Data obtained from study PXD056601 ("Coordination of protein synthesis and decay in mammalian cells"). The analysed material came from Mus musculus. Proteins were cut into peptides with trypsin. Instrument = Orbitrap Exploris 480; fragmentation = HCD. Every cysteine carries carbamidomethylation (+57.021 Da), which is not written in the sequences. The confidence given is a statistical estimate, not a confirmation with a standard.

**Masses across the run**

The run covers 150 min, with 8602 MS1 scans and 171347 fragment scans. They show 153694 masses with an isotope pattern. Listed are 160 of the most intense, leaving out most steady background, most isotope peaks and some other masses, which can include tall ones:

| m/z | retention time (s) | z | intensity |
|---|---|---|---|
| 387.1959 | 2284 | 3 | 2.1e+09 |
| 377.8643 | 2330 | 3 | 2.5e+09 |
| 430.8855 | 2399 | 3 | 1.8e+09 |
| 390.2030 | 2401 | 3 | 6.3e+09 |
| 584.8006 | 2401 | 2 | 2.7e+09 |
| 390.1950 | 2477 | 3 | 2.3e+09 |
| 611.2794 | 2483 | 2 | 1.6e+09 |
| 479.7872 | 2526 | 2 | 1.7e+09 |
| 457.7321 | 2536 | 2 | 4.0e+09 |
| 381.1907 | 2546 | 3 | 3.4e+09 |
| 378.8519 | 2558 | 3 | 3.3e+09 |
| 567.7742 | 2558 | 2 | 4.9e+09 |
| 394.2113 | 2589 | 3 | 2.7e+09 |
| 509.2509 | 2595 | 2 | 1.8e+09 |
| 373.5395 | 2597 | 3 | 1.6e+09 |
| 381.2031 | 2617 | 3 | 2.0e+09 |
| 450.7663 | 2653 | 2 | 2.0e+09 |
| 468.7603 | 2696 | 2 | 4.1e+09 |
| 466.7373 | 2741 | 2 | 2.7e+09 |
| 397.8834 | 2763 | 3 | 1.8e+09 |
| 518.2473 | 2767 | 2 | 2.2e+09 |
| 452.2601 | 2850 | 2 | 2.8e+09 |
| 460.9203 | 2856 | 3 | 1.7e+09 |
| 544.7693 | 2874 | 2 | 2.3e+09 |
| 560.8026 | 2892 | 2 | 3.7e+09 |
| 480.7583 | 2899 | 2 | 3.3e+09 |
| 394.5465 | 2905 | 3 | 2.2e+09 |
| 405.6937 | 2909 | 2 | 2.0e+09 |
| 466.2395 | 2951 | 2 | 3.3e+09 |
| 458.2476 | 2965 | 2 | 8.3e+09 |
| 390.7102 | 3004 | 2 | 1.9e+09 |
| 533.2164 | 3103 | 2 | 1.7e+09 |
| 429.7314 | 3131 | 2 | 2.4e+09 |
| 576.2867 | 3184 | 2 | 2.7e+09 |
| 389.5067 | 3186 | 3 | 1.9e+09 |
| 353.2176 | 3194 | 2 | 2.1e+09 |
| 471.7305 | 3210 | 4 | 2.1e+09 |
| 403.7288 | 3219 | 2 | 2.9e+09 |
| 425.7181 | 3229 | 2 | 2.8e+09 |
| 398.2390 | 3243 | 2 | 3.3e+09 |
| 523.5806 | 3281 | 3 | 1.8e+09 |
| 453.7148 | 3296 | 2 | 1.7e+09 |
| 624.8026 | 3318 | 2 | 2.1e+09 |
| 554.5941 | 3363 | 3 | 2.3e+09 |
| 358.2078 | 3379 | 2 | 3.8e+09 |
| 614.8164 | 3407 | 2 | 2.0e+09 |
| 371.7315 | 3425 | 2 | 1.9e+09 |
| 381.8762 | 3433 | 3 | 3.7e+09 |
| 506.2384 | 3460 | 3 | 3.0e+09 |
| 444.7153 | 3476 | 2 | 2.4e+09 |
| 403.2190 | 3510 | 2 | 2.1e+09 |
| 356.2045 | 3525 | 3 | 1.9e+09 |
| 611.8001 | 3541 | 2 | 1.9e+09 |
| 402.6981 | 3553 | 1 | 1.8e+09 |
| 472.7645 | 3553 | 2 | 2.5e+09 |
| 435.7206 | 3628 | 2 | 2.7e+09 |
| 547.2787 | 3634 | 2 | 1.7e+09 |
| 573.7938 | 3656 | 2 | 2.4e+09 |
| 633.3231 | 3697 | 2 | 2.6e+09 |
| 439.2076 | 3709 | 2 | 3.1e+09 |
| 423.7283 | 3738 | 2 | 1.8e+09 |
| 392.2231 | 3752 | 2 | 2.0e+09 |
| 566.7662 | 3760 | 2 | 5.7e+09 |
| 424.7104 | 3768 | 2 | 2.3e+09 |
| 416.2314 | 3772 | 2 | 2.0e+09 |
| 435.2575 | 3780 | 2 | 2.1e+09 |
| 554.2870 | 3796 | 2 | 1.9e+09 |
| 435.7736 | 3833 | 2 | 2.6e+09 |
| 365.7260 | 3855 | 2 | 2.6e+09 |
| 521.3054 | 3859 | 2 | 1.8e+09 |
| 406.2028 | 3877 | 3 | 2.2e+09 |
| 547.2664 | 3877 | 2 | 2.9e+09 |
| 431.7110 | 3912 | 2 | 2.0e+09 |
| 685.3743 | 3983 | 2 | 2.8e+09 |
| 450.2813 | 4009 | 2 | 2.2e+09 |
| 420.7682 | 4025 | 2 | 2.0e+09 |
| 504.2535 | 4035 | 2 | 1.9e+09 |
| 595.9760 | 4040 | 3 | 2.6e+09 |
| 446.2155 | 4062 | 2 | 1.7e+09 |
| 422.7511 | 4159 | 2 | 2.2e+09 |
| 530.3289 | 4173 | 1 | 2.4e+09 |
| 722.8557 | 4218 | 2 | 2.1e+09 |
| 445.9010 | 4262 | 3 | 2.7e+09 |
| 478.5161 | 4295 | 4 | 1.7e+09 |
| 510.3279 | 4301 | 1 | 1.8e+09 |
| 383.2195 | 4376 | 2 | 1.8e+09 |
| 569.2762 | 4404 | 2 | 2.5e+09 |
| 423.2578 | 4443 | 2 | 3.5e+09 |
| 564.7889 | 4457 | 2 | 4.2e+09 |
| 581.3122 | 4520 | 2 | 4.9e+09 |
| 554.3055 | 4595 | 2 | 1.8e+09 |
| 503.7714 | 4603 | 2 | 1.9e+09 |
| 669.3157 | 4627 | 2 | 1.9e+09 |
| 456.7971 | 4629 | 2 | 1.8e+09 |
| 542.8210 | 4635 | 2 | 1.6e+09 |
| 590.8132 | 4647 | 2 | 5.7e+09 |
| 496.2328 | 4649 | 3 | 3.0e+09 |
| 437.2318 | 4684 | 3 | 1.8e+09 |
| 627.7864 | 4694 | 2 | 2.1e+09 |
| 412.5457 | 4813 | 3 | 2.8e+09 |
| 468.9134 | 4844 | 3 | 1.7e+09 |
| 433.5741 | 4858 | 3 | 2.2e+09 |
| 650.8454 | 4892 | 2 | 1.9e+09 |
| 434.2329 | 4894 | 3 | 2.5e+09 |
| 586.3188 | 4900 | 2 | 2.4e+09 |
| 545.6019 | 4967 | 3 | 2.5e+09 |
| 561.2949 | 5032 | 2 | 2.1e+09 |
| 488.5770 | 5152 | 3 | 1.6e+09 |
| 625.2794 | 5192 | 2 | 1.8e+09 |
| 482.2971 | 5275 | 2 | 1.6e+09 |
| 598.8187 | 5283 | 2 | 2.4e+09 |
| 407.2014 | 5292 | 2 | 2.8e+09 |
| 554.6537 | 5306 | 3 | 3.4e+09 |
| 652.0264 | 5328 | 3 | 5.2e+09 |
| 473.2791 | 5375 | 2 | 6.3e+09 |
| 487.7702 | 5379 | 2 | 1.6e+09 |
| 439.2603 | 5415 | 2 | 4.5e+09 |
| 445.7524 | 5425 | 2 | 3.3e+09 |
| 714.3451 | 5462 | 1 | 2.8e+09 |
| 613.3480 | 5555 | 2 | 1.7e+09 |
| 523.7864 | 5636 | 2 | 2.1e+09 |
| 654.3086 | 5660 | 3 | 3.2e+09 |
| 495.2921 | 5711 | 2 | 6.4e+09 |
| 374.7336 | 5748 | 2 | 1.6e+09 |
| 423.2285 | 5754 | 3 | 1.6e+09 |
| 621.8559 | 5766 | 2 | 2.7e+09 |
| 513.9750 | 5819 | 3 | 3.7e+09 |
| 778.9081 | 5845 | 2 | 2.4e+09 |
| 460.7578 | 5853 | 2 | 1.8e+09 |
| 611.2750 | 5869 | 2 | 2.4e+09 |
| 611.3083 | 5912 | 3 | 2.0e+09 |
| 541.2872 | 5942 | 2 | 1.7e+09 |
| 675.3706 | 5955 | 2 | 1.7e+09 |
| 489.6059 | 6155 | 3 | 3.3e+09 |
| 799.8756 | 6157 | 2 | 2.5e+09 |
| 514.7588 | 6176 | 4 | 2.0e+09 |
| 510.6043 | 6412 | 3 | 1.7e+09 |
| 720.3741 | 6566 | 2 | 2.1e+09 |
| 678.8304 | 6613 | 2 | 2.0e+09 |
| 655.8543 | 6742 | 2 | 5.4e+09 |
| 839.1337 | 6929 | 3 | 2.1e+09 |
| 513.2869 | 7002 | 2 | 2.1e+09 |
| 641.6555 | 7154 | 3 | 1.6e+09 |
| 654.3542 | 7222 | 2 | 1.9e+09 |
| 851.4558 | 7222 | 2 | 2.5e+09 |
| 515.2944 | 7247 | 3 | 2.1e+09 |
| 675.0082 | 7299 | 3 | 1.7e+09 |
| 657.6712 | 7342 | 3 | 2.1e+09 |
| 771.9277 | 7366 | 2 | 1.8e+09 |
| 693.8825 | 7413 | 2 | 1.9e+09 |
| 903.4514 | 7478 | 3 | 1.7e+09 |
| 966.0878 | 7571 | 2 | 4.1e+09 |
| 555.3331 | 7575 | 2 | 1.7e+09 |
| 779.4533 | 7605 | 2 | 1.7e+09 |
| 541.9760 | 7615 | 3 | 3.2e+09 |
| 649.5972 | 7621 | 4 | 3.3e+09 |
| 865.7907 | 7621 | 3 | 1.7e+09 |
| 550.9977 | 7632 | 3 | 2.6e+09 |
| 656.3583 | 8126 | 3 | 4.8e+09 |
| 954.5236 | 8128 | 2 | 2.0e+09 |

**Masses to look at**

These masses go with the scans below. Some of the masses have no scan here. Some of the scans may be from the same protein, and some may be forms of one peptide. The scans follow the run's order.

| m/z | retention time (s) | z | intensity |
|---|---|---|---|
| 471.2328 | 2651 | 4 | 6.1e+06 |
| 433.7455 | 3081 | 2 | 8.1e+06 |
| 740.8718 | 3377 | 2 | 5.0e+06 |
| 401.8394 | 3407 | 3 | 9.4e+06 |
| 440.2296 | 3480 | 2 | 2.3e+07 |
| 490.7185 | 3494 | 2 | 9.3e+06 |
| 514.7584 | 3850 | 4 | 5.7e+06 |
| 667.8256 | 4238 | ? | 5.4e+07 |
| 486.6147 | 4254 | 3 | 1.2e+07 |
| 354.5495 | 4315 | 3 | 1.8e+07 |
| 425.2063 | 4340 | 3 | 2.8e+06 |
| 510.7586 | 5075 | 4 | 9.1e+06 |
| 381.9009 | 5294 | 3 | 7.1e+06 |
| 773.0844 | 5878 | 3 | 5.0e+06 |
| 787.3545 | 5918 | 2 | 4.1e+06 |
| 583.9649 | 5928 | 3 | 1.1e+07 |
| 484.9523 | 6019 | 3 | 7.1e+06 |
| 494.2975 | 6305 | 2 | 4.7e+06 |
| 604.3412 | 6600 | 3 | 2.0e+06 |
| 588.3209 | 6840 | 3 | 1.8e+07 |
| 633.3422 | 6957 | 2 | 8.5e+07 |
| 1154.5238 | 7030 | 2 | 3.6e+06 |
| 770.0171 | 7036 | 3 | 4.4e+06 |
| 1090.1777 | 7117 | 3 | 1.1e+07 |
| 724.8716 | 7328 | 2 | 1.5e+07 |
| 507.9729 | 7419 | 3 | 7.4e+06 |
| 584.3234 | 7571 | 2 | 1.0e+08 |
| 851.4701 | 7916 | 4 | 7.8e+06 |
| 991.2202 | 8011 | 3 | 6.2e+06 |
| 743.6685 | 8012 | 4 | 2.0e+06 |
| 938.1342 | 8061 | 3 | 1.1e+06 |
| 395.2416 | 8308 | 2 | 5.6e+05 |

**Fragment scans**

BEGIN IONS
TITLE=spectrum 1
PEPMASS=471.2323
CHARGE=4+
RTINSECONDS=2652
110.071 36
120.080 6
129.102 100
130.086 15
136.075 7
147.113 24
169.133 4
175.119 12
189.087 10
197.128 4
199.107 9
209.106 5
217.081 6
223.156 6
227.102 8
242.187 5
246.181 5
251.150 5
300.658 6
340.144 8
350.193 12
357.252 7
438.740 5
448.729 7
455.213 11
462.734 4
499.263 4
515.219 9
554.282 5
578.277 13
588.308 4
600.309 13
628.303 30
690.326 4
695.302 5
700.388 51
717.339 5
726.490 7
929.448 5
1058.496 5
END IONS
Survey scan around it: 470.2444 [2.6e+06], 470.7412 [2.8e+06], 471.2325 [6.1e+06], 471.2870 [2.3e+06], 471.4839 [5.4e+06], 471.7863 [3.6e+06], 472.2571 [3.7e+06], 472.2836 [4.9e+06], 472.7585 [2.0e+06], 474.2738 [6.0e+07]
Ranking: {"IDRNEVPEEQEHMKK": "90%"}
Protein: 1-acyl-sn-glycerol-3-phosphate acyltransferase epsilon (Agpat5, Q9D1E8)
Fragment matches:
mz,ion
129.102,y1-H2O+
110.071,imm. H
628.303,b5+
147.113,y1+
130.086,y1-NH3+
600.309,a5+
578.277,y9++
455.213,int. EVPE
515.219,int. DRNE
1058.496,y8+
929.448,y7+
499.263,b4+

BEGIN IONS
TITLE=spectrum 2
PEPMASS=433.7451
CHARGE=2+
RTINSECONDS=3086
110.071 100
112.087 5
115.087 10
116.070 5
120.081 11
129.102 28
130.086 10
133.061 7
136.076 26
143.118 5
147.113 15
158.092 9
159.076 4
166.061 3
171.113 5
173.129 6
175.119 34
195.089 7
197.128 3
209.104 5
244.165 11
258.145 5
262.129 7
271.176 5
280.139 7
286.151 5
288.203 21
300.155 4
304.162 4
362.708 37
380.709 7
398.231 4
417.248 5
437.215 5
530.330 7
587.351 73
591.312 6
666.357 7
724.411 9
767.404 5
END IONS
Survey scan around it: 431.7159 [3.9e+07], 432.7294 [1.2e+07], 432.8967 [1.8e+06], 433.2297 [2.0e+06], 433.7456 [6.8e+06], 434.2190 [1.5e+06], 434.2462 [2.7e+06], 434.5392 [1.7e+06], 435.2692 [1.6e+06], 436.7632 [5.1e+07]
Ranking: {"AAHGLELR": "99%"}
Protein: Asparagine synthetase [glutamine-hydrolyzing] (Asns, Q61024)
Fragment matches:
mz,ion
110.071,imm. H
587.351,y5+
362.708,y6++
175.119,y1+
288.203,y2+
115.087,a2+
724.411,y6+
158.092,y1-NH3+
530.330,y4+
262.129,b3-H2O+
195.089,int. HG
280.139,b3+
171.113,int. GL
143.118,int. GL-CO
417.248,y3+
437.215,int. HGLE
209.104,int. AH
112.087,imm. R-NH3
271.176,y2-NH3+
398.231,y7++
300.155,int. GLE

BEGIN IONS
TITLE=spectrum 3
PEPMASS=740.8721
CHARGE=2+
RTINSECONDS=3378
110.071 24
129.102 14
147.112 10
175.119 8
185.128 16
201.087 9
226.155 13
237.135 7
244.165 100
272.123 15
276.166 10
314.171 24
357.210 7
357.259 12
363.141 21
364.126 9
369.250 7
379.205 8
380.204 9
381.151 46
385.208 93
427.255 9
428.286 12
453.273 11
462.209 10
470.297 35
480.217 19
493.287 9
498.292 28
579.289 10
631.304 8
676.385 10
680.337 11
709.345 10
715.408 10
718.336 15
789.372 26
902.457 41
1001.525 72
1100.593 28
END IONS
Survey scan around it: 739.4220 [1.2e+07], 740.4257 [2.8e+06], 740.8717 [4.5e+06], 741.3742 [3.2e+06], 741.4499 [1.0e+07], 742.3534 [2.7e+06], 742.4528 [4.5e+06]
Ranking: {"ENHVVLASPEETR": "99%"}
Protein: Vasorin (Vasn, Q9CZT5)
Fragment matches:
mz,ion
1001.525,y9+
381.151,b3+
902.457,y8+
1100.593,y10+
789.372,y7+
110.071,imm. H
363.141,b3-H2O+
480.217,b4+
185.128,int. LA
718.336,y6+
462.209,b4-H2O+
276.166,y2+
579.289,b5+
364.126,b3-NH3+
631.304,y5+
175.119,y1+
237.135,int. HV

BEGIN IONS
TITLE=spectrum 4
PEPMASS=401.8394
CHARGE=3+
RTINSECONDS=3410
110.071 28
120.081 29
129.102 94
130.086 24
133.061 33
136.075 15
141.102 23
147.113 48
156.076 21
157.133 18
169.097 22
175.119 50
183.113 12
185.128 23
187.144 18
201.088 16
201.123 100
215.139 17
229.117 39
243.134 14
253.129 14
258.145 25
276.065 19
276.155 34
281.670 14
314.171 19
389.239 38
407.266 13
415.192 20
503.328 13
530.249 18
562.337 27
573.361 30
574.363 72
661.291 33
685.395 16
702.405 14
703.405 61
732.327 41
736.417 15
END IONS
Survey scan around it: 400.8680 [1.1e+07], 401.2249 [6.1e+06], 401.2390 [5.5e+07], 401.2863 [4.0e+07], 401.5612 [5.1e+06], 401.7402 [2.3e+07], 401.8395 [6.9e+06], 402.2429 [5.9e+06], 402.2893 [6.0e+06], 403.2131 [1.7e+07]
Ranking: {"DCVPAMMHSR": "99%"}
Protein: WASH complex subunit 4 (Washc4, Q3UMB9)
Fragment matches:
mz,ion
175.119,y1+
732.327,y6+
661.291,y5+
110.071,imm. H
415.192,y7++
276.065,b2+
530.249,y4+

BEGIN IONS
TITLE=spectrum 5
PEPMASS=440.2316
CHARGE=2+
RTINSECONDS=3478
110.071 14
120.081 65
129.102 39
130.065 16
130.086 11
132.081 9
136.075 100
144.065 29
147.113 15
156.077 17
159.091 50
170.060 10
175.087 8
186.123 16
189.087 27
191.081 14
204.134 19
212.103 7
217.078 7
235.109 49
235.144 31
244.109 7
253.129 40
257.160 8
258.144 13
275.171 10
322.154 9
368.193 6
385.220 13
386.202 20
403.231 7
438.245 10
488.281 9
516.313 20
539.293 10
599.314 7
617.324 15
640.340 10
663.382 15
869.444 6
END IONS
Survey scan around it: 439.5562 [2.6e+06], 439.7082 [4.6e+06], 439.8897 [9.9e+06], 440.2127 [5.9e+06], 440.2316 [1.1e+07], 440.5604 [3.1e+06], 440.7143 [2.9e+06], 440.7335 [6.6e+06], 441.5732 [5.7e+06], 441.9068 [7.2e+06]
Ranking: {"DTFLQQK": "99%"}
Protein: WASH complex subunit 4 (Washc4, Q3UMB9)
Fragment matches:
mz,ion
120.081,imm. F
129.102,y1-H2O+
189.087,a2+
516.313,y4+
386.202,y3-NH3+
663.382,y5+
147.113,y1+
385.220,y3-H2O+
258.144,y2-NH3+
130.086,y1-NH3+
275.171,y2+
257.160,y2-H2O+
403.231,y3+

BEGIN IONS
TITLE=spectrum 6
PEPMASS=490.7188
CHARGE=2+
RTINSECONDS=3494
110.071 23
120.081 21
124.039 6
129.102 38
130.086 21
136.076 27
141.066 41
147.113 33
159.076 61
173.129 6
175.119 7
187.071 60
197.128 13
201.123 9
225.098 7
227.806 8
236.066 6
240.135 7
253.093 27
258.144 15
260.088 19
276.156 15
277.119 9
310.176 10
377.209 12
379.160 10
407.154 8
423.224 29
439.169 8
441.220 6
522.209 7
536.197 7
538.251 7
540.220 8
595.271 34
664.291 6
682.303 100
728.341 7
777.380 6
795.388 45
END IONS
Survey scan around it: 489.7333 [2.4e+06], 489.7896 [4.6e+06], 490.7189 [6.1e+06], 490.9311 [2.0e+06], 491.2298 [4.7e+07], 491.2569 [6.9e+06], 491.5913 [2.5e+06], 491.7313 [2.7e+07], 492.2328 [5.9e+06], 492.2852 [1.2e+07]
Ranking: {"DHWTMYK": "99%"}
Protein: WASH complex subunit 4 (Washc4, Q3UMB9)
Fragment matches:
mz,ion
129.102,y1-H2O+
147.113,y1+
253.093,b2+
136.076,imm. Y
110.071,imm. H
130.086,y1-NH3+
310.176,y2+
540.220,b4+
439.169,b3+
522.209,b4-H2O+
728.341,y5+
225.098,a2+
441.220,y3+

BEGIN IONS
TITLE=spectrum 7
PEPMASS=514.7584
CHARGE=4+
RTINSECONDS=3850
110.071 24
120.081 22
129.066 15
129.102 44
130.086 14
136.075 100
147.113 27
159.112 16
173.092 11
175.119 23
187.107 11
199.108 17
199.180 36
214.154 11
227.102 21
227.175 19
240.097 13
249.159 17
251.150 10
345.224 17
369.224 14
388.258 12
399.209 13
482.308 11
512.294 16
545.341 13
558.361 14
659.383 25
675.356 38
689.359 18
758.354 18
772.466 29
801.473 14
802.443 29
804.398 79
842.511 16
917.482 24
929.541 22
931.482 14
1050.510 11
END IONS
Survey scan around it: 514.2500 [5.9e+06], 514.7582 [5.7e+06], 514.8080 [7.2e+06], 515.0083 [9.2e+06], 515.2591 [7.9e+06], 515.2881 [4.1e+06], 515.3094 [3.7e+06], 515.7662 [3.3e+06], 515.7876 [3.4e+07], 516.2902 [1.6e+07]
Ranking: {"YLDNIHLHPEEEKYQK": "60%"}
Protein: UBX domain-containing protein 6 (Ubxn6, Q99PL6), if the peptide is right
Fragment matches:
mz,ion
136.075,imm. Y
129.102,y1-H2O+
147.113,y1+
110.071,imm. H
249.159,a2+
130.086,y1-NH3+
1050.510,y8+
Another precursor seems to contribute: EQLNTVGLR (2+, m/z 515.29): y1+ 175.119, y3+ 345.224, y5+ 545.341, y6+ 659.383, y7+ 772.466

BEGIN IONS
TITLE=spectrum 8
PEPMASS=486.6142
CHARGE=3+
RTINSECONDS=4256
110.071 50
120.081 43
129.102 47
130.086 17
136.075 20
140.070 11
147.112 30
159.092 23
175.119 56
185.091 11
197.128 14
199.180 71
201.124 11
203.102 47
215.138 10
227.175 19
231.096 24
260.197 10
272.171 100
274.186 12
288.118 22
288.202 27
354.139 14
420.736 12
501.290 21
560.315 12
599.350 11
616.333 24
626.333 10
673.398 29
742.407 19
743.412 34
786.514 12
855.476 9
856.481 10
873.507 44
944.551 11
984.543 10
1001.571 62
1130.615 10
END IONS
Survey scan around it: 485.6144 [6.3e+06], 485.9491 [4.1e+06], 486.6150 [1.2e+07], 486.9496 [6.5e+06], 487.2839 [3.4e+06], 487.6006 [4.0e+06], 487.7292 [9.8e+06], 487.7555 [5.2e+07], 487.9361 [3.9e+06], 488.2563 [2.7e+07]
Ranking: {"IITEGASILRQEK": "99%"}
Protein: Protein phosphatase 3 catalytic subunit alpha (Ppp3ca, P63328)
Fragment matches:
mz,ion
199.180,a2+
1001.571,y9+
129.102,y1-H2O+
873.507,y7+
147.112,y1+
673.398,y5+
616.333,y11++
288.118,int. TEG
501.290,y9++
227.175,b2+
130.086,y1-NH3+
560.315,y4+
944.551,y8+
984.543,y9-NH3+
856.481,y7-NH3+
1130.615,y10+

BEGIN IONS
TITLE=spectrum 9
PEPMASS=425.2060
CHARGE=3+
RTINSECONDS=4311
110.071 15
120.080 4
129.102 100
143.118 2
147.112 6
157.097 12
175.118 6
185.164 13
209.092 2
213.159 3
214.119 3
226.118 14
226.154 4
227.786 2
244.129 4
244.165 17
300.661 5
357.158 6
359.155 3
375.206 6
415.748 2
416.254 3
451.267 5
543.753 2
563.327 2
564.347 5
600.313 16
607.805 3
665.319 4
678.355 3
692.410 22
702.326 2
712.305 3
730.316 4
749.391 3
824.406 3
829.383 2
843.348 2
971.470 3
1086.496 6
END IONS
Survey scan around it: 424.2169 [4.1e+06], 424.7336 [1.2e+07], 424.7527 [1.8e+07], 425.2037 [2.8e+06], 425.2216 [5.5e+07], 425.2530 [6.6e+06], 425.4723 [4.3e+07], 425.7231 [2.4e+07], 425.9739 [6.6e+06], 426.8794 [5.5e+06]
Ranking: {"TEELTTNYFR": "60%"}
Protein: Serine protease inhibitor A3A (Serpina3a, Q6P4P1), if the peptide is right
Fragment matches:
mz,ion
175.118,y1+
120.080,imm. F
Another precursor seems to contribute: GVIVDKDFSHPQMPK (4+, m/z 425.22): y1+ 147.112, b2+ 157.097, y2+ 244.165, y3+ 375.206, y5+ 600.313, y7+ 824.406, y8+ 971.470

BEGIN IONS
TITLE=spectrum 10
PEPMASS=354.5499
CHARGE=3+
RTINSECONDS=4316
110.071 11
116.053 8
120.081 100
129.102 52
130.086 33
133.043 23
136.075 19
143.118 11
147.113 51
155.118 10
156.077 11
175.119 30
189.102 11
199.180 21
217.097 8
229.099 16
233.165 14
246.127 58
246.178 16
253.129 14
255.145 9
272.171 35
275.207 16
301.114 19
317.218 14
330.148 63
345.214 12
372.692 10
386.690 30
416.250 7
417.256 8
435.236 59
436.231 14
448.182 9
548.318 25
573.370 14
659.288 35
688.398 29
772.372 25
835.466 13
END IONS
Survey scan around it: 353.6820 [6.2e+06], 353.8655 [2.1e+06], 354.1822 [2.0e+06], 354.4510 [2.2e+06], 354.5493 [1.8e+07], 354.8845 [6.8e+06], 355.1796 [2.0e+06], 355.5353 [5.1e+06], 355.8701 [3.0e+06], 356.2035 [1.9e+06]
Ranking: {"ILFDNAIKK": "99%"}
Protein: Asparagine synthetase [glutamine-hydrolyzing] (Asns, Q61024)
Fragment matches:
mz,ion
120.081,imm. F
129.102,y1-H2O+
147.113,y1+
130.086,y1-NH3+
688.398,y6+
199.180,a2+
301.114,int. DNA
275.207,y2+
573.370,y5+
835.466,y7+
448.182,int. FDNA

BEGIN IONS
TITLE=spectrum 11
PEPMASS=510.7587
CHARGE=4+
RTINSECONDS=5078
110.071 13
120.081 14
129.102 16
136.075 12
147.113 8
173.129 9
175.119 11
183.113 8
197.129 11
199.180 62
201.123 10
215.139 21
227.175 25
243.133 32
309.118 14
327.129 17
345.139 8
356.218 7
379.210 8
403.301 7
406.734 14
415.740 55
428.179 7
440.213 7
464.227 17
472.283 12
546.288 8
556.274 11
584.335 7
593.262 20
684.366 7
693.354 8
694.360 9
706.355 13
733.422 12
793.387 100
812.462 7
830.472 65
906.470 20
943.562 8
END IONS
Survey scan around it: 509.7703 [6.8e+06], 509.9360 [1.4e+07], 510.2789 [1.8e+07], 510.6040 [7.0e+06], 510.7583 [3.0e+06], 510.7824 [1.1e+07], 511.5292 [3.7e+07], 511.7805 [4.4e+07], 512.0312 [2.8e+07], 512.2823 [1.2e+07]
Ranking: unassigned
A peptide near this m/z would explain some peaks: ESQISAEIELLPTNDKKK (4+, m/z 511.53): y1+ 147.113, b3+ 345.139, y3+ 403.301, y6+ 733.422, y7+ 830.472, y8+ 943.562

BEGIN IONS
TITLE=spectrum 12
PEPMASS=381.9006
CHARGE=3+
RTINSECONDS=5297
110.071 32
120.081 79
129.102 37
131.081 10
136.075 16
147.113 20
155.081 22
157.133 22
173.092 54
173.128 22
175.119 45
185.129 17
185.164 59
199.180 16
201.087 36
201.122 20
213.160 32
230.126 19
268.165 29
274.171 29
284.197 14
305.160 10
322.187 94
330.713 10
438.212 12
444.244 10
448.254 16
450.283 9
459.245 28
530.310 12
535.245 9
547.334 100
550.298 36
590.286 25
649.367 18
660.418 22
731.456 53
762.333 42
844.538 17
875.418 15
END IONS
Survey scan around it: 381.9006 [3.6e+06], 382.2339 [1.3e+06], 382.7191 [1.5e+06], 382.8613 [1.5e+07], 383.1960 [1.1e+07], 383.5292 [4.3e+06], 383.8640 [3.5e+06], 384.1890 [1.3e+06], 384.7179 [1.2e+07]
Ranking: {"AEVLALPFKR": "95%"}
Protein: Integrator complex subunit 9 (Ints9, Q8K114)
Fragment matches:
mz,ion
547.334,y4+
120.081,imm. F
173.092,a2+
731.456,y6+
175.119,y1+
201.087,b2+
274.171,y4++
660.418,y5+
844.538,y7+
284.197,int. VLA
530.310,y4-NH3+
330.713,y5++
450.283,y3+
Another precursor seems to contribute: ASLLGDMHFR (3+, m/z 382.86): y2+ 322.187, y3+ 459.245, y4+ 590.286, y6+ 762.333, y7+ 875.418

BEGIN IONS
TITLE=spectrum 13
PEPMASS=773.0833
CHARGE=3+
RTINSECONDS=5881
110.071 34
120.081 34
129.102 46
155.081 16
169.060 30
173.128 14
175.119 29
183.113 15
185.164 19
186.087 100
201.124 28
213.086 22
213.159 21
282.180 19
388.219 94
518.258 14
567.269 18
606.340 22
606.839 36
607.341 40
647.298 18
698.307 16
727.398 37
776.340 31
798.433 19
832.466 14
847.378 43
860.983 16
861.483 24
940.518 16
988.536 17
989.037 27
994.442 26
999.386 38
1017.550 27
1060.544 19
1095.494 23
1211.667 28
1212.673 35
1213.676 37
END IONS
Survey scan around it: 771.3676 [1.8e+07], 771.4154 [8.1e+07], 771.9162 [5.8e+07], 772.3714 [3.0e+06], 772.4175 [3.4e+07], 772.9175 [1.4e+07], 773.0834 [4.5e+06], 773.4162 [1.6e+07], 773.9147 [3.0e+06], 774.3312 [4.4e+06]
Ranking: {"GQVGPGTGPLELEGVKAPLEPGSK": "90%"}
Protein: Vasorin (Vasn, Q9CZT5)
Fragment matches:
mz,ion
186.087,b2+
388.219,y4+
129.102,y1-H2O+
727.398,y7+
1213.676,y12+ iso2
1212.673,y12+ iso1
169.060,b2-NH3+
1211.667,y12+
989.037,y20++ iso1
861.483,y17++ iso1
606.340,y12++
798.433,y8+
282.180,int. APL
988.536,y20++
860.983,y17++
832.466,y16++
Another precursor seems to contribute: HLANMMGEDPETFAEEDIDR (3+, m/z 774.00): y1+ 175.119, y4+ 518.258, b5+ 567.269, y5+ 647.298, b6+ 698.307, y6+ 776.340, y7+ 847.378, y8+ 994.442, y9+ 1095.494

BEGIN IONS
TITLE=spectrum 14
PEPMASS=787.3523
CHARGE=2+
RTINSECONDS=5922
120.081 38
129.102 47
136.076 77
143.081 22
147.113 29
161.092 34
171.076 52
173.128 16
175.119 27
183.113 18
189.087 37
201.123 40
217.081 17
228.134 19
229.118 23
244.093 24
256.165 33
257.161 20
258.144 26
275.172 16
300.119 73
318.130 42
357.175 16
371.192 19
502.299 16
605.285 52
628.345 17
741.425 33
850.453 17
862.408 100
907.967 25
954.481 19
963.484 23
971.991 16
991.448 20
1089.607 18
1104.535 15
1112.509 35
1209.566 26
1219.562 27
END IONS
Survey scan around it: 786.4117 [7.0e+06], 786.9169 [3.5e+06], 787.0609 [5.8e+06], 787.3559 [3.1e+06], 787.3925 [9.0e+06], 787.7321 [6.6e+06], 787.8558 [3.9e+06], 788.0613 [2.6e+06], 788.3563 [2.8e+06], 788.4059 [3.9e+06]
Ranking: {"YSNPPSMTEFLCK": "90%"}
Protein: 1-acyl-sn-glycerol-3-phosphate acyltransferase epsilon (Agpat5, Q9D1E8)
Fragment matches:
mz,ion
136.076,imm. Y
605.285,y10++
129.102,y1-H2O+
120.081,imm. F
1112.509,y9+
147.113,y1+
1209.566,y10+

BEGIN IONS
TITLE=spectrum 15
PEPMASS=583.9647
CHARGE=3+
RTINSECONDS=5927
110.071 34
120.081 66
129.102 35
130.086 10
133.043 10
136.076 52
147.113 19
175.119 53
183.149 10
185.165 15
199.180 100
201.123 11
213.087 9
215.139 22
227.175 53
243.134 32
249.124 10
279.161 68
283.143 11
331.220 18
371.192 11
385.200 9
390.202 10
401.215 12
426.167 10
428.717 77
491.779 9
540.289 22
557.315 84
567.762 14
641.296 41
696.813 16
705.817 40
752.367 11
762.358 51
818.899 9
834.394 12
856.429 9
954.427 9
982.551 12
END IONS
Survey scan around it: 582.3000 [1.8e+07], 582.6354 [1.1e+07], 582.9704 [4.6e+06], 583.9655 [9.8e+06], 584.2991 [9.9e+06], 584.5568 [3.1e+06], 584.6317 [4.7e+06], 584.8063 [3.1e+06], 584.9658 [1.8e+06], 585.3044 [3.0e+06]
Ranking: {"LLIEFYDSPDPERR": "99%"}
Protein: 1-acyl-sn-glycerol-3-phosphate acyltransferase epsilon (Agpat5, Q9D1E8)
Fragment matches:
mz,ion
199.180,a2+
557.315,y4+
428.717,y7++
279.161,y4++
120.081,imm. F
227.175,b2+
175.119,y1+
136.076,imm. Y
762.358,y12++
641.296,y10++
705.817,y11++
243.134,int. IE
540.289,y4-NH3+
215.139,int. IE-CO
331.220,y2+
696.813,y11-H2O++
567.762,y9++
752.367,y6-NH3+
426.167,int. FYD
390.202,int. IEF
856.429,y7+
385.200,y6++
818.899,y13++
954.427,y8-NH3+
213.087,int. PD

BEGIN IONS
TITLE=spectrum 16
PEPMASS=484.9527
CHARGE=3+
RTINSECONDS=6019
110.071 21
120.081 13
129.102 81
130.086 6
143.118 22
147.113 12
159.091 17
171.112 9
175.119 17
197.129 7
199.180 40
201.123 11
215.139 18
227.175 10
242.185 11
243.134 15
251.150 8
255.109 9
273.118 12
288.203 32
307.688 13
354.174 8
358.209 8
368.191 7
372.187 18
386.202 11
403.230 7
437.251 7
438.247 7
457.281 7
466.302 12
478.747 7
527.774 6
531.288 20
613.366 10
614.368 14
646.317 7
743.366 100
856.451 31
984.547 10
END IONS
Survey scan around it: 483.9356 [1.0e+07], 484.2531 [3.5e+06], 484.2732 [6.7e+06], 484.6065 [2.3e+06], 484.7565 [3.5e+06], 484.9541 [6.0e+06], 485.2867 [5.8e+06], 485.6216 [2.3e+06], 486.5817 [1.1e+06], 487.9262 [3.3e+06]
Ranking: {"LLELKLPDNELR": "99%"}
Protein: Vasorin (Vasn, Q9CZT5)
Fragment matches:
mz,ion
743.366,y6+
199.180,a2+
288.203,y2+
856.451,y7+
531.288,y4+
372.187,y6++
215.139,int. LE-CO
175.119,y1+
243.134,int. LE
242.185,int. LK
227.175,b2+
984.547,y8+
646.317,y5+

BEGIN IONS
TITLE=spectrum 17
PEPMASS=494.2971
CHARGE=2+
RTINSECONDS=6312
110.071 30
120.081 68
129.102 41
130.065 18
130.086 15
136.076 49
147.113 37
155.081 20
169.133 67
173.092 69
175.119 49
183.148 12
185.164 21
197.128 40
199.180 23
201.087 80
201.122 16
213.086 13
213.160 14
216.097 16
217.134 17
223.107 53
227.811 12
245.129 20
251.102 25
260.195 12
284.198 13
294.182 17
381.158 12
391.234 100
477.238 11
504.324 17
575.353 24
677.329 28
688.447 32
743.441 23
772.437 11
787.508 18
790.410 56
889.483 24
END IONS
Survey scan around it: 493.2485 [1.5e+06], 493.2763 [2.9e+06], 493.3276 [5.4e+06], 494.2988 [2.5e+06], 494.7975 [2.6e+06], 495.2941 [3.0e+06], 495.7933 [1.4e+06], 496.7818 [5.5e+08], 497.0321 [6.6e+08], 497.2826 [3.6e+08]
Against scan 12, this peptide measures about 156.10 Da lighter. The peaks in common include that scan's b2+. Shifted by that mass: that scan's y3+ to 294.182 (y2+ here), y4+ to 391.234 (y3+ here), y5+ to 504.324 (y4+ here), y6+ to 575.353 (y5+ here), y7+ to 688.447 (y6+ here).
Ranking: {"AEVLALPFK": "99%"}
Protein: Integrator complex subunit 9 (Ints9, Q8K114)
Fragment matches:
mz,ion
391.234,y3+
201.087,b2+
173.092,a2+
120.081,imm. F
129.102,y1-H2O+
147.113,y1+
688.447,y6+
575.353,y5+
787.508,y7+
294.182,y2+
504.324,y4+
130.086,y1-NH3+
284.198,int. VLA

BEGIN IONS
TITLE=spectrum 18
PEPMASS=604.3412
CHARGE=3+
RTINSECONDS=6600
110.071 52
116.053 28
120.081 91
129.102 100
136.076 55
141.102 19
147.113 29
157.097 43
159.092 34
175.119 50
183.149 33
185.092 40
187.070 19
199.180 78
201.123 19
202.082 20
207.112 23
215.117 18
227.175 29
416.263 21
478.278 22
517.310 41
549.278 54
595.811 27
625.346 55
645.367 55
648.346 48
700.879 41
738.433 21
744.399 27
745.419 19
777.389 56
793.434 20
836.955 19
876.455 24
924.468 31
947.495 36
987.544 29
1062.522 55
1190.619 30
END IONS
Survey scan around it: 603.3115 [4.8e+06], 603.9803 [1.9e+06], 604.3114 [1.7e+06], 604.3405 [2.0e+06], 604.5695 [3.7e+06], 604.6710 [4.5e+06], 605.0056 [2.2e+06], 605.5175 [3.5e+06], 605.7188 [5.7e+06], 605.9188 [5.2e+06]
Ranking: {"LLPSPLKDAVEVSTWR": "99%"}
Protein: Integrator complex subunit 9 (Ints9, Q8K114)
Fragment matches:
mz,ion
199.180,a2+
777.389,y6+
1062.522,y9+
549.278,y4+
175.119,y1+
648.346,y5+
700.879,y12++
947.495,y8+
159.092,imm. W
1190.619,y10+
227.175,b2+
595.811,y10++
744.399,y13++
876.455,y7+
Another precursor seems to contribute: HQVLFIADEIQTGLAR (3+, m/z 604.33): y4+ 416.263, b4+ 478.278, y5+ 517.310, b5+ 625.346, y6+ 645.367, b6+ 738.433

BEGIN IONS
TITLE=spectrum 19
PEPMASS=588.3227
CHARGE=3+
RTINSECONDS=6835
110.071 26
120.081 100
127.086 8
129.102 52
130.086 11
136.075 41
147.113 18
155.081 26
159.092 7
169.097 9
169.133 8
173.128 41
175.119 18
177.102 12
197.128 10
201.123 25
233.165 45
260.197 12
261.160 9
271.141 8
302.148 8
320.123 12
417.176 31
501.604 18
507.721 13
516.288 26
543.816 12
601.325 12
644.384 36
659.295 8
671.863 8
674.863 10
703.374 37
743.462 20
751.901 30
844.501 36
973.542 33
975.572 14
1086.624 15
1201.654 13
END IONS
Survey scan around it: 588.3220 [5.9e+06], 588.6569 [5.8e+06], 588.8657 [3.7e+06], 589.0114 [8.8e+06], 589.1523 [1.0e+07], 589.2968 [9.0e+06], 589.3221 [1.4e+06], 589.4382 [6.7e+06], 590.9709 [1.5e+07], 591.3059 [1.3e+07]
Ranking: {"LFPGFDLETVKNNLR": "99%"}
Protein: Asparagine synthetase [glutamine-hydrolyzing] (Asns, Q61024)
Fragment matches:
mz,ion
120.081,imm. F
233.165,a2+
173.128,int. TV-CO
703.374,y12++
644.384,y5+
844.501,y7+
973.542,y8+
417.176,int. PGFD
751.901,y13++
516.288,y4+
155.081,int. PG
201.123,int. TV
501.604,y13+++
175.119,y1+
1086.624,y9+
1201.654,y10+
320.123,int. GFD
601.325,y10++
543.816,y9++
674.863,y11++
261.160,b2+
127.086,int. PG-CO
302.148,int. FPG

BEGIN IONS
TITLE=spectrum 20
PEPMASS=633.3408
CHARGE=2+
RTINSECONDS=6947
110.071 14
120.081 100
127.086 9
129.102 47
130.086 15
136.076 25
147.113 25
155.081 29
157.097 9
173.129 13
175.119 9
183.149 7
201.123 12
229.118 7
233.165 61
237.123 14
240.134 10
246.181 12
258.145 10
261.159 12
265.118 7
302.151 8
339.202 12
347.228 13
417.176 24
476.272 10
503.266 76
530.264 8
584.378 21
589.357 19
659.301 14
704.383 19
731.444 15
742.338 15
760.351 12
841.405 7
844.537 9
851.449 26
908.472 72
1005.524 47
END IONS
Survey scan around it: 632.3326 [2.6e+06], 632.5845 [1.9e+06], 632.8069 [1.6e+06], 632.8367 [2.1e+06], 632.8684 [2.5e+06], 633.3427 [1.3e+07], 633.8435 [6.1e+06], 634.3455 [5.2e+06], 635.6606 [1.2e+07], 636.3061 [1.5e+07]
Relative to scan 19, this peptide measures about 497.28 Da lighter. The peaks in common include scan 19's b2+. Shifted by that mass, divided by the ion's charge: scan 19's y7+ to 347.228 (y3+ here), y8+ to 476.272 (y4+ here), y9+ to 589.357 (y5+ here), y10+ to 704.383 (y6+ here), y13++ to 503.266 (y9++ here).
Ranking: {"LFPGFDLETVK": "99%"}
Protein: Asparagine synthetase [glutamine-hydrolyzing] (Asns, Q61024)
Fragment matches:
mz,ion
120.081,imm. F
503.266,y9++
908.472,y8+
233.165,a2+
129.102,y1-H2O+
1005.524,y9+
155.081,int. PG
851.449,y7+
147.113,y1+
417.176,int. PGFD
589.357,y5+
704.383,y6+
130.086,y1-NH3+
659.301,int. PGFDLE
347.228,y3+
173.129,int. TV-CO
246.181,y2+
201.123,int. TV
261.159,b2+
476.272,y4+
127.086,int. PG-CO
530.264,int. PGFDL
302.151,int. FPG
229.118,int. DL

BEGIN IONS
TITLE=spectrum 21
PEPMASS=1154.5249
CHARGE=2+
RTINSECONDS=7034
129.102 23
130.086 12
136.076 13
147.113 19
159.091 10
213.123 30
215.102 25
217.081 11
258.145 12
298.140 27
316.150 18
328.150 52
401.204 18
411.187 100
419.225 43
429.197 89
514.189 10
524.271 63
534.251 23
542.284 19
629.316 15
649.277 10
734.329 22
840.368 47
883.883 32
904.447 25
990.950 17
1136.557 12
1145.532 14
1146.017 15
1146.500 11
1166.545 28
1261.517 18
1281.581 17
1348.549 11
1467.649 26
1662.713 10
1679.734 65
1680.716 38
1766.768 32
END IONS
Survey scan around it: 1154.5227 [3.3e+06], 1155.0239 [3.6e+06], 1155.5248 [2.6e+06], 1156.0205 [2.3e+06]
Ranking: {"(ac)-AVDTLSPDWDFDRVDDGSQK": "99%"}
Protein: WASH complex subunit 4 (Washc4, Q3UMB9)
Fragment matches:
mz,ion
411.187,b4-H2O+
429.197,b4+
1679.734,y14+
524.271,b5-H2O+
328.150,b3+
840.368,y14++
419.225,y4+
883.883,y15++
1766.768,y15+
213.123,b2+
1166.545,y10+
298.140,int. VDT-H2O
1467.649,y12+
904.447,y8+
215.102,int. VD
129.102,y1-H2O+
534.251,y5+
734.329,y12++
542.284,b5+
147.113,y1+
401.204,a4+
316.150,int. VDT
1281.581,y11+
990.950,y17++
1146.017,prec-NH3++
629.316,b6+
130.086,y1-NH3+
258.145,y2-NH3+
217.081,int. DT
1662.713,y14-NH3+
159.091,imm. W
514.189,int. PDWD
649.277,y6+

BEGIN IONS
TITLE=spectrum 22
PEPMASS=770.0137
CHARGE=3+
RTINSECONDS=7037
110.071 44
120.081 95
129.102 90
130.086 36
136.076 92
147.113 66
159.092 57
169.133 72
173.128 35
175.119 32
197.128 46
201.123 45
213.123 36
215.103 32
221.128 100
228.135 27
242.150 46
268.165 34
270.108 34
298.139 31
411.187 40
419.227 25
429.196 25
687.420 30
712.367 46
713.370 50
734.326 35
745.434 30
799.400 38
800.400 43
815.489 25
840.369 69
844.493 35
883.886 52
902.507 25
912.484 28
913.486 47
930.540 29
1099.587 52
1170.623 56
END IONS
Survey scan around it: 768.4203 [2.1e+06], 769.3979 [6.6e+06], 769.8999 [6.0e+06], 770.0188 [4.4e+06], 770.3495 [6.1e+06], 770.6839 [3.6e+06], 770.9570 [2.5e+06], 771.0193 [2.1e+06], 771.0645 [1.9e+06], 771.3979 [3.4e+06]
The same neutral mass as scan 21, at another charge and at about the same time. Recurring here: scan 21's b2+, b4+, y1+, y4+, y12++, y14++ and y15++.
Ranking: {"(ac)-AVDTLSPDWDFDRVDDGSQK": "90%"}
Protein: WASH complex subunit 4 (Washc4, Q3UMB9)
Fragment matches:
mz,ion
120.081,imm. F
129.102,y1-H2O+
840.369,y14++
147.113,y1+
159.092,imm. W
883.886,y15++
411.187,b4-H2O+
130.086,y1-NH3+
213.123,b2+
734.326,y12++
419.227,y4+
429.196,b4+
Another precursor seems to contribute: GDPVASVLSPYFGTK (2+, m/z 769.40): b3+ 270.108, y6+ 712.367, y7+ 799.400, y8+ 912.484

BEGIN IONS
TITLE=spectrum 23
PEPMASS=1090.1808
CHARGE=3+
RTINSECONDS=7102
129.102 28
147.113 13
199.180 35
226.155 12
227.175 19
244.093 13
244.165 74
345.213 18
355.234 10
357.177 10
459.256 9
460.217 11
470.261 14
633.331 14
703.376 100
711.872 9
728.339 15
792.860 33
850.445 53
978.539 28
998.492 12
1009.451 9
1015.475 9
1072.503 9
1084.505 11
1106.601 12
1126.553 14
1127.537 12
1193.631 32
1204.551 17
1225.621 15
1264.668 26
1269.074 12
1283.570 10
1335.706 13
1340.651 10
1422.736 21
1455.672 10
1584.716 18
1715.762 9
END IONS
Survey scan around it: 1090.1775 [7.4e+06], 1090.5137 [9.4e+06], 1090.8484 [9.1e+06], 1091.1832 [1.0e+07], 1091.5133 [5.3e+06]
Ranking: {"ILQDYVEHQVDDEMMSAASQKFPFNTPK": "99%"}
Protein: Asparagine synthetase [glutamine-hydrolyzing] (Asns, Q61024)
Fragment matches:
mz,ion
703.376,y6+
244.165,y2+
850.445,y7+
199.180,a2+
792.860,b13++
1193.631,y10+
978.539,y8+
129.102,y1-H2O+
1264.668,y11+
1422.736,y13+
227.175,b2+
345.213,y3+
1584.716,b13+
1204.551,y21++
728.339,b12++
1225.621,b10+
1126.553,b9+
470.261,b4+
1335.706,y12+
147.113,y1+
244.093,int. QD
1106.601,y9+
226.155,y2-H2O+
998.492,b8+
1269.074,y22++
1084.505,prec-NH3+++
460.217,int. PFNT
357.177,int. LQD
355.234,b3+
1340.651,b11+
1283.570,b22++
1455.672,b12+
711.872,y13++
459.256,y4+
1715.762,b14+

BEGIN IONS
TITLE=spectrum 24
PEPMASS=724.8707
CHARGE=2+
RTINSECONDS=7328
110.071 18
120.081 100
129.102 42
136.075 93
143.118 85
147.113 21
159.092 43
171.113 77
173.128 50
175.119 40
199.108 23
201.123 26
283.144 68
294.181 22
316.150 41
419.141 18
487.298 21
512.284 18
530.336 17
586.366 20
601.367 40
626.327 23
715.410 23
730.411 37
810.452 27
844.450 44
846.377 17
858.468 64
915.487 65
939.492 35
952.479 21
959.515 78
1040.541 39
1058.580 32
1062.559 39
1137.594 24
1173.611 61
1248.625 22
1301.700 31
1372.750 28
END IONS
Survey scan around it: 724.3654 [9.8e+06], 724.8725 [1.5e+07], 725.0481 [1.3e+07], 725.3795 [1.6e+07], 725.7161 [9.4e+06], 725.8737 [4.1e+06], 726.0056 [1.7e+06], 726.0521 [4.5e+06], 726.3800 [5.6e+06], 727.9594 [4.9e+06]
Ranking: {"SLDAFAEEVGAALR": "99%"}
Protein: 18S rRNA aminocarboxypropyltransferase (Tsr3, Q5HZH2)
Fragment matches:
mz,ion
120.081,imm. F
915.487,y9+
173.128,a2+
844.450,y8+
316.150,b3+
175.119,y1+
1062.559,y10+
201.123,b2+
715.410,y7+
1248.625,y12+
487.298,y5+
586.366,y6+
Another precursor seems to contribute: GLVSSDELAKDVTGAEALLER (3+, m/z 725.05): b2+ 171.113, y5+ 601.367, y6+ 730.411, y8+ 858.468, y9+ 959.515, y10+ 1058.580, y11+ 1173.611, y12+ 1301.700, y13+ 1372.750

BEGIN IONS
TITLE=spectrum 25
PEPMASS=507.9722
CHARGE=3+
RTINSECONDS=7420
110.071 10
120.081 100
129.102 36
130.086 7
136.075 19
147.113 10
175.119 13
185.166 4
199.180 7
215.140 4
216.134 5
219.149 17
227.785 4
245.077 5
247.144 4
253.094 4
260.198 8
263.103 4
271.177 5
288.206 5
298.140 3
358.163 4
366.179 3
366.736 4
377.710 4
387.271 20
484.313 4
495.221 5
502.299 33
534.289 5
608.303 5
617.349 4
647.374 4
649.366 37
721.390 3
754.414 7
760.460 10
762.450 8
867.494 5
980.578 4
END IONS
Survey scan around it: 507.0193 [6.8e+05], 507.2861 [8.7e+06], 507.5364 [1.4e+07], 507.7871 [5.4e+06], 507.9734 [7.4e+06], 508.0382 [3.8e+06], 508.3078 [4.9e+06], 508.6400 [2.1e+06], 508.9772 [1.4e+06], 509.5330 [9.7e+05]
Ranking: {"LLKELYLFDVLR": "99%"}
Protein: Asparagine synthetase [glutamine-hydrolyzing] (Asns, Q61024)
Fragment matches:
mz,ion
120.081,imm. F
649.366,y5+
502.299,y4+
387.271,y3+
136.075,imm. Y
175.119,y1+
760.460,b6+
762.450,y6+
199.180,a2+
534.289,int. KELY
288.206,y2+
271.177,y2-NH3+
484.313,b4+
263.103,int. FD
Another precursor seems to contribute: FVSKDELQVLLHDLELK (4+, m/z 507.29): y1+ 147.113, b2+ 247.144, y2+ 260.198, y5+ 617.349, y6+ 754.414, y7+ 867.494, y8+ 980.578

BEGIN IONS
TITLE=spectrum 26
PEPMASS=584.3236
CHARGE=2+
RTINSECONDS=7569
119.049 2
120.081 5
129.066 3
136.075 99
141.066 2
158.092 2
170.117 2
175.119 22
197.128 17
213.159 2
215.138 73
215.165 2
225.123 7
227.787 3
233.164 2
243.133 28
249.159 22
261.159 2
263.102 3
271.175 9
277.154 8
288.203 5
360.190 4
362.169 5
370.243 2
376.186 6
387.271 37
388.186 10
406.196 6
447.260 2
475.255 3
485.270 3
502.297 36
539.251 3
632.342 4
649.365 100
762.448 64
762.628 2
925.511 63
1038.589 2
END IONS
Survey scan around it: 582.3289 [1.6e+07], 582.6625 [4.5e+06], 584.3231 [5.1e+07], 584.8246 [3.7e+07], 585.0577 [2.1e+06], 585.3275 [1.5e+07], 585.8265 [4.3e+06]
Against scan 25, the neutral mass is about 354.26 Da lighter. Shared peaks include that scan's y1+, y2+, y3+, y4+, y5+ and y6+. Moved by the same mass: that scan's b6+ to 406.196 (b3+ here).
Ranking: {"ELYLFDVLR": "99%"}
Protein: Asparagine synthetase [glutamine-hydrolyzing] (Asns, Q61024)
Fragment matches:
mz,ion
649.365,y5+
136.075,imm. Y
215.138,a2+
762.448,y6+
925.511,y7+
387.271,y3+
502.297,y4+
243.133,b2+
249.159,int. LY-CO
175.119,y1+
388.186,b3-H2O+
271.175,y2-NH3+
277.154,int. LY
225.123,b2-H2O+
406.196,b3+
376.186,int. LFD
288.203,y2+
120.081,imm. F
362.169,int. FDV
632.342,y5-NH3+
539.251,int. YLFD
475.255,int. LFDV
485.270,y4-NH3+
263.102,int. FD
233.164,int. LF-CO
158.092,y1-NH3+
1038.589,y8+
370.243,y3-NH3+
213.159,int. VL
261.159,int. LF

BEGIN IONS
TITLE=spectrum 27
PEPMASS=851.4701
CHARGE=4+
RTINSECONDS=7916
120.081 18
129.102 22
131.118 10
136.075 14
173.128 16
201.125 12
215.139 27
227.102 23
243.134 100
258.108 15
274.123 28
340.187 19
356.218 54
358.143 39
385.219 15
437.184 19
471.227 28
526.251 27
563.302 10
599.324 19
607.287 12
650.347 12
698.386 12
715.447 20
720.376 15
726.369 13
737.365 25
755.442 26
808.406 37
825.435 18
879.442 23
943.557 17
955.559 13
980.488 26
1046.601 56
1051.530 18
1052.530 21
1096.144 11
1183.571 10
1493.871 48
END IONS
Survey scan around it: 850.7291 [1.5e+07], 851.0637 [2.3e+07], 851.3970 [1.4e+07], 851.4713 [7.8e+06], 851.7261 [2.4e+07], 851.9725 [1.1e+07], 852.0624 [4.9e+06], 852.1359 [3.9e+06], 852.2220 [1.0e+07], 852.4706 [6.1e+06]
Ranking: {"IEIMPELADSLVPMEIKPGISLATVSAVLHTK": "90%"}
Protein: Integrator complex subunit 9 (Ints9, Q8K114)
Fragment matches:
mz,ion
243.134,b2+
1046.601,y20++
356.218,b3+
1493.871,y15+
358.143,int. MPE
471.227,int. EIMP
526.251,int. PELAD
215.139,a2+
755.442,y7+
129.102,y1-H2O+
599.324,int. PMEIK
340.187,int. PEL
385.219,y3+
955.559,y9+
Another precursor seems to contribute: LCYVALDFEQEMATAASSSSLEK (3+, m/z 850.73): b2+ 274.123, b3+ 437.184, y5+ 563.302, b5+ 607.287, b6+ 720.376, y7+ 737.365, y8+ 808.406, y9+ 879.442, y10+ 980.488, y11+ 1051.530

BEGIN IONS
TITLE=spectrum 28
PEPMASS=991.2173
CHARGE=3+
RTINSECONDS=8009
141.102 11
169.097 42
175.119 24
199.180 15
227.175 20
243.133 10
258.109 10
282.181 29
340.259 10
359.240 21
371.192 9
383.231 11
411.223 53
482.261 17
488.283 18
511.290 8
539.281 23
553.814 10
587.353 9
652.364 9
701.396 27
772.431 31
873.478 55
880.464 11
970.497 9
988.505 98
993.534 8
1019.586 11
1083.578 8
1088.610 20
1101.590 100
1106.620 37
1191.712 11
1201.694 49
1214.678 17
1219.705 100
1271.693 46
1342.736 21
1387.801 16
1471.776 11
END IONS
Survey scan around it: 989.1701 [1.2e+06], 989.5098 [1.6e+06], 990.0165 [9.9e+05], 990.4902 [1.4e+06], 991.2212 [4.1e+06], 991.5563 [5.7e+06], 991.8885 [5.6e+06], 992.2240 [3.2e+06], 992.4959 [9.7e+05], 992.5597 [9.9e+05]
Ranking: {"LLLLDLSHNSIPALEAGILDTANVEALR": "99%"}
Protein: Vasorin (Vasn, Q9CZT5)
Fragment matches:
mz,ion
1101.590,y10+
1219.705,b11+
988.505,y9+
873.478,y8+
411.223,int. PALE
1201.694,b11-H2O+
1271.693,y12+
169.097,int. PA
1106.620,b10+
772.431,y7+
282.181,int. IPA
701.396,y6+
175.119,y1+
539.281,int. PALEAG
1342.736,y13+
359.240,y3+
1088.610,b10-H2O+
227.175,b2+
488.283,y4+
1214.678,y11+
482.261,int. PALEA
1387.801,b13+
199.180,a2+
1019.586,b9+
141.102,int. PA-CO
1471.776,y14+
1191.712,a11+
553.814,b10++
340.259,b3+
258.109,int. EAG
243.133,int. LE
371.192,int. LEAG
970.497,y9-H2O+
587.353,y5+
1083.578,y10-H2O+

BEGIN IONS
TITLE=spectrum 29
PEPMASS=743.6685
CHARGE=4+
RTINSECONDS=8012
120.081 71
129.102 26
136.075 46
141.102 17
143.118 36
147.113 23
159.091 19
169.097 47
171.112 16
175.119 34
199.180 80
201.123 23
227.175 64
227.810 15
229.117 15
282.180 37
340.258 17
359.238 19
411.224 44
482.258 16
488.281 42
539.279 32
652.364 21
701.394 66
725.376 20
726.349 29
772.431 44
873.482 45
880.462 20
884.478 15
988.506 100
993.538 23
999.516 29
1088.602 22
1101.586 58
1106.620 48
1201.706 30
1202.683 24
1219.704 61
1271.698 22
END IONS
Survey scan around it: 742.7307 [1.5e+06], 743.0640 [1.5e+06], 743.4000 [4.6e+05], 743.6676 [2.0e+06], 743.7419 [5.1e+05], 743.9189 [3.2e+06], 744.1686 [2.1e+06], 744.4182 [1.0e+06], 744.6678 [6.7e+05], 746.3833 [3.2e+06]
The same neutral mass as scan 28, in a different charge state and at about the same time. The peaks in common include that scan's y3+, y4+, y6+, y7+, y8+, y9+, y10+ and y12+.
Ranking: {"LLLLDLSHNSIPALEAGILDTANVEALR": "90%"}
Protein: Vasorin (Vasn, Q9CZT5)
Fragment matches:
mz,ion
988.506,y9+
199.180,a2+
701.394,y6+
227.175,b2+
1219.704,b11+
1101.586,y10+
1106.620,b10+
169.097,int. PA
873.482,y8+
772.431,y7+
411.224,int. PALE
488.281,y4+
282.180,int. IPA
143.118,int. GI-CO
175.119,y1+
539.279,int. PALEAG
1202.683,b11-NH3+
201.123,int. LS
1088.602,b10-H2O+
1271.698,y12+
359.238,y3+
340.258,b3+
141.102,int. PA-CO
171.112,int. GI
482.258,int. PALEA
229.117,int. LD

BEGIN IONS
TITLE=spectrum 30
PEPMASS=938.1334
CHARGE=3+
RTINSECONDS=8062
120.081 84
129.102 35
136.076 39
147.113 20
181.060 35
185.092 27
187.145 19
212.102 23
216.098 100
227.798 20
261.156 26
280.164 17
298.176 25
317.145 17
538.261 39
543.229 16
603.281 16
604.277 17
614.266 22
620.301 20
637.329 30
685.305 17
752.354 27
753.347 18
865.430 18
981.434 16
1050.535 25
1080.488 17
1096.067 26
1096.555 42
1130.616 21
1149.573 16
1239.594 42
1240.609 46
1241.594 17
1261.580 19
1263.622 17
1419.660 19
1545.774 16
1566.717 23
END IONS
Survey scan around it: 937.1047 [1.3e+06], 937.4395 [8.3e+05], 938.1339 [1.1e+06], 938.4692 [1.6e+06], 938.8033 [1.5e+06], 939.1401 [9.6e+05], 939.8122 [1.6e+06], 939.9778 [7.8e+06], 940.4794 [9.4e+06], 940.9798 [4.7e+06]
Ranking: unassigned

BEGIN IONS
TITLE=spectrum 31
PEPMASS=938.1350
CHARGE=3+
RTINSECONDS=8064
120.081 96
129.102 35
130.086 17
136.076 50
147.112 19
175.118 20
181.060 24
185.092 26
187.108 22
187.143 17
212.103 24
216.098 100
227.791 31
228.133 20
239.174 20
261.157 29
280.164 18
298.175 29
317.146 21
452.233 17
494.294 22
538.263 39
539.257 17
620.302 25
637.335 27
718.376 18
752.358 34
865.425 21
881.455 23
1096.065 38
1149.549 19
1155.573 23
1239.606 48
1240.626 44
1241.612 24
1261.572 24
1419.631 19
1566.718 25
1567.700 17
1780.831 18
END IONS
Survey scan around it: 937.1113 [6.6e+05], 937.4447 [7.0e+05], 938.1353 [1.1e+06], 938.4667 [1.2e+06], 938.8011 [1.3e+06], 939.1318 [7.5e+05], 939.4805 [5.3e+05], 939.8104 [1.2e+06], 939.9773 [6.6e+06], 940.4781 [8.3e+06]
Ranking: no confident match

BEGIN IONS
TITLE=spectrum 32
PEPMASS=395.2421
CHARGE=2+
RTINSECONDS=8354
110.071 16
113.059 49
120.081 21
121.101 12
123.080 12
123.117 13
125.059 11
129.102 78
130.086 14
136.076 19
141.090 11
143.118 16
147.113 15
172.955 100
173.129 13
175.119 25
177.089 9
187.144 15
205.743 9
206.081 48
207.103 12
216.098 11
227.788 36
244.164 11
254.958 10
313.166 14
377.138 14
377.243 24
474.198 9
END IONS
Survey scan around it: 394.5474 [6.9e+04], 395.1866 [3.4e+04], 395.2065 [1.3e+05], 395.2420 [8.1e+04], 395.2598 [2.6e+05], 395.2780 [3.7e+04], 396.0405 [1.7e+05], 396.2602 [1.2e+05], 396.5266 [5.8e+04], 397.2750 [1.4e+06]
Ranking: not identified

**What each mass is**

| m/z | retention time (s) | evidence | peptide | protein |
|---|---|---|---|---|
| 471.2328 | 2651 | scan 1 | IDRNEVPEEQEHMKK | Agpat5 |
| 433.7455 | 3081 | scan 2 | AAHGLELR | Asns |
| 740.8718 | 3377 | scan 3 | ENHVVLASPEETR | Vasn |
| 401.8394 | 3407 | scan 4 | DCVPAMMHSR | Washc4 |
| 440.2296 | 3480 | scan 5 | DTFLQQK | Washc4 |
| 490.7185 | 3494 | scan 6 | DHWTMYK | Washc4 |
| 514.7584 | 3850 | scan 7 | YLDNIHLHPEEEKYQK (uncertain) | Ubxn6, if the peptide is right |
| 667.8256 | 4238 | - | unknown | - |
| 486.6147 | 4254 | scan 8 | IITEGASILRQEK | Ppp3ca |
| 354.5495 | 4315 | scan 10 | ILFDNAIKK | Asns |
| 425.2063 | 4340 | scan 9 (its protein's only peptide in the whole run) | TEELTTNYFR (uncertain) | Serpina3a, if the peptide is right (rests on one peptide) |
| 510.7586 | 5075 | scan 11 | unknown | - |
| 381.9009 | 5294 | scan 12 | AEVLALPFKR | Ints9 |
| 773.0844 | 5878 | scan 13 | GQVGPGTGPLELEGVKAPLEPGSK | Vasn |
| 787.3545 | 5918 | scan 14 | YSNPPSMTEFLCK | Agpat5 |
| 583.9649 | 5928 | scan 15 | LLIEFYDSPDPERR | Agpat5 |
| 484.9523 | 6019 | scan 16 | LLELKLPDNELR | Vasn |
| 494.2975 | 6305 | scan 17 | AEVLALPFK | Ints9 |
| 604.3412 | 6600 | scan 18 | LLPSPLKDAVEVSTWR | Ints9 |
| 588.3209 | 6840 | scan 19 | LFPGFDLETVKNNLR | Asns |
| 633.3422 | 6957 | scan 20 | LFPGFDLETVK | Asns |
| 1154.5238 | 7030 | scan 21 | (ac)-AVDTLSPDWDFDRVDDGSQK | Washc4 |
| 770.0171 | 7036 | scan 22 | (ac)-AVDTLSPDWDFDRVDDGSQK | Washc4 |
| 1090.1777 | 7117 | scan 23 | ILQDYVEHQVDDEMMSAASQKFPFNTPK | Asns |
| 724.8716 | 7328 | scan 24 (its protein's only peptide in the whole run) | SLDAFAEEVGAALR | Tsr3 (rests on one peptide) |
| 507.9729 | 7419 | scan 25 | LLKELYLFDVLR | Asns |
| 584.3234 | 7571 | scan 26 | ELYLFDVLR | Asns |
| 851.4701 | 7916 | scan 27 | IEIMPELADSLVPMEIKPGISLATVSAVLHTK | Ints9 |
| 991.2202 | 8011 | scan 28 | LLLLDLSHNSIPALEAGILDTANVEALR | Vasn |
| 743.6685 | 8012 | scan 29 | LLLLDLSHNSIPALEAGILDTANVEALR | Vasn |
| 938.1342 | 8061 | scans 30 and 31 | unknown | - |
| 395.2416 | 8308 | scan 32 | unknown | - |

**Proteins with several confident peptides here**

- Scans 1, 14 and 15: 3 peptides of 1-acyl-sn-glycerol-3-phosphate acyltransferase epsilon (Agpat5, Q9D1E8). These scans cover residues 242-254, 266-280 and 292-305 of its 365 residues.
- Scans 2, 10, 19, 20, 23, 25 and 26: 7 peptides of Asparagine synthetase [glutamine-hydrolyzing] (Asns, Q61024). These scans cover residues 222-245, 393-404, 410-417 and 484-511 of its 561 residues.
- Scans 3, 13, 16, 28 and 29: 4 peptides of Vasorin (Vasn, Q9CZT5). These scans cover residues 151-162, 172-199, 316-328 and 613-636 of its 673 residues.
- Scans 4, 5, 6, 21 and 22: 4 peptides of WASH complex subunit 4 (Washc4, Q3UMB9). These scans cover residues 2-21, 215-221, 388-394 and 639-648 of its 1173 residues.
- Scans 12, 17, 18 and 27: 4 peptides of Integrator complex subunit 9 (Ints9, Q8K114). These scans cover residues 164-179, 502-511 and 516-547 of its 658 residues.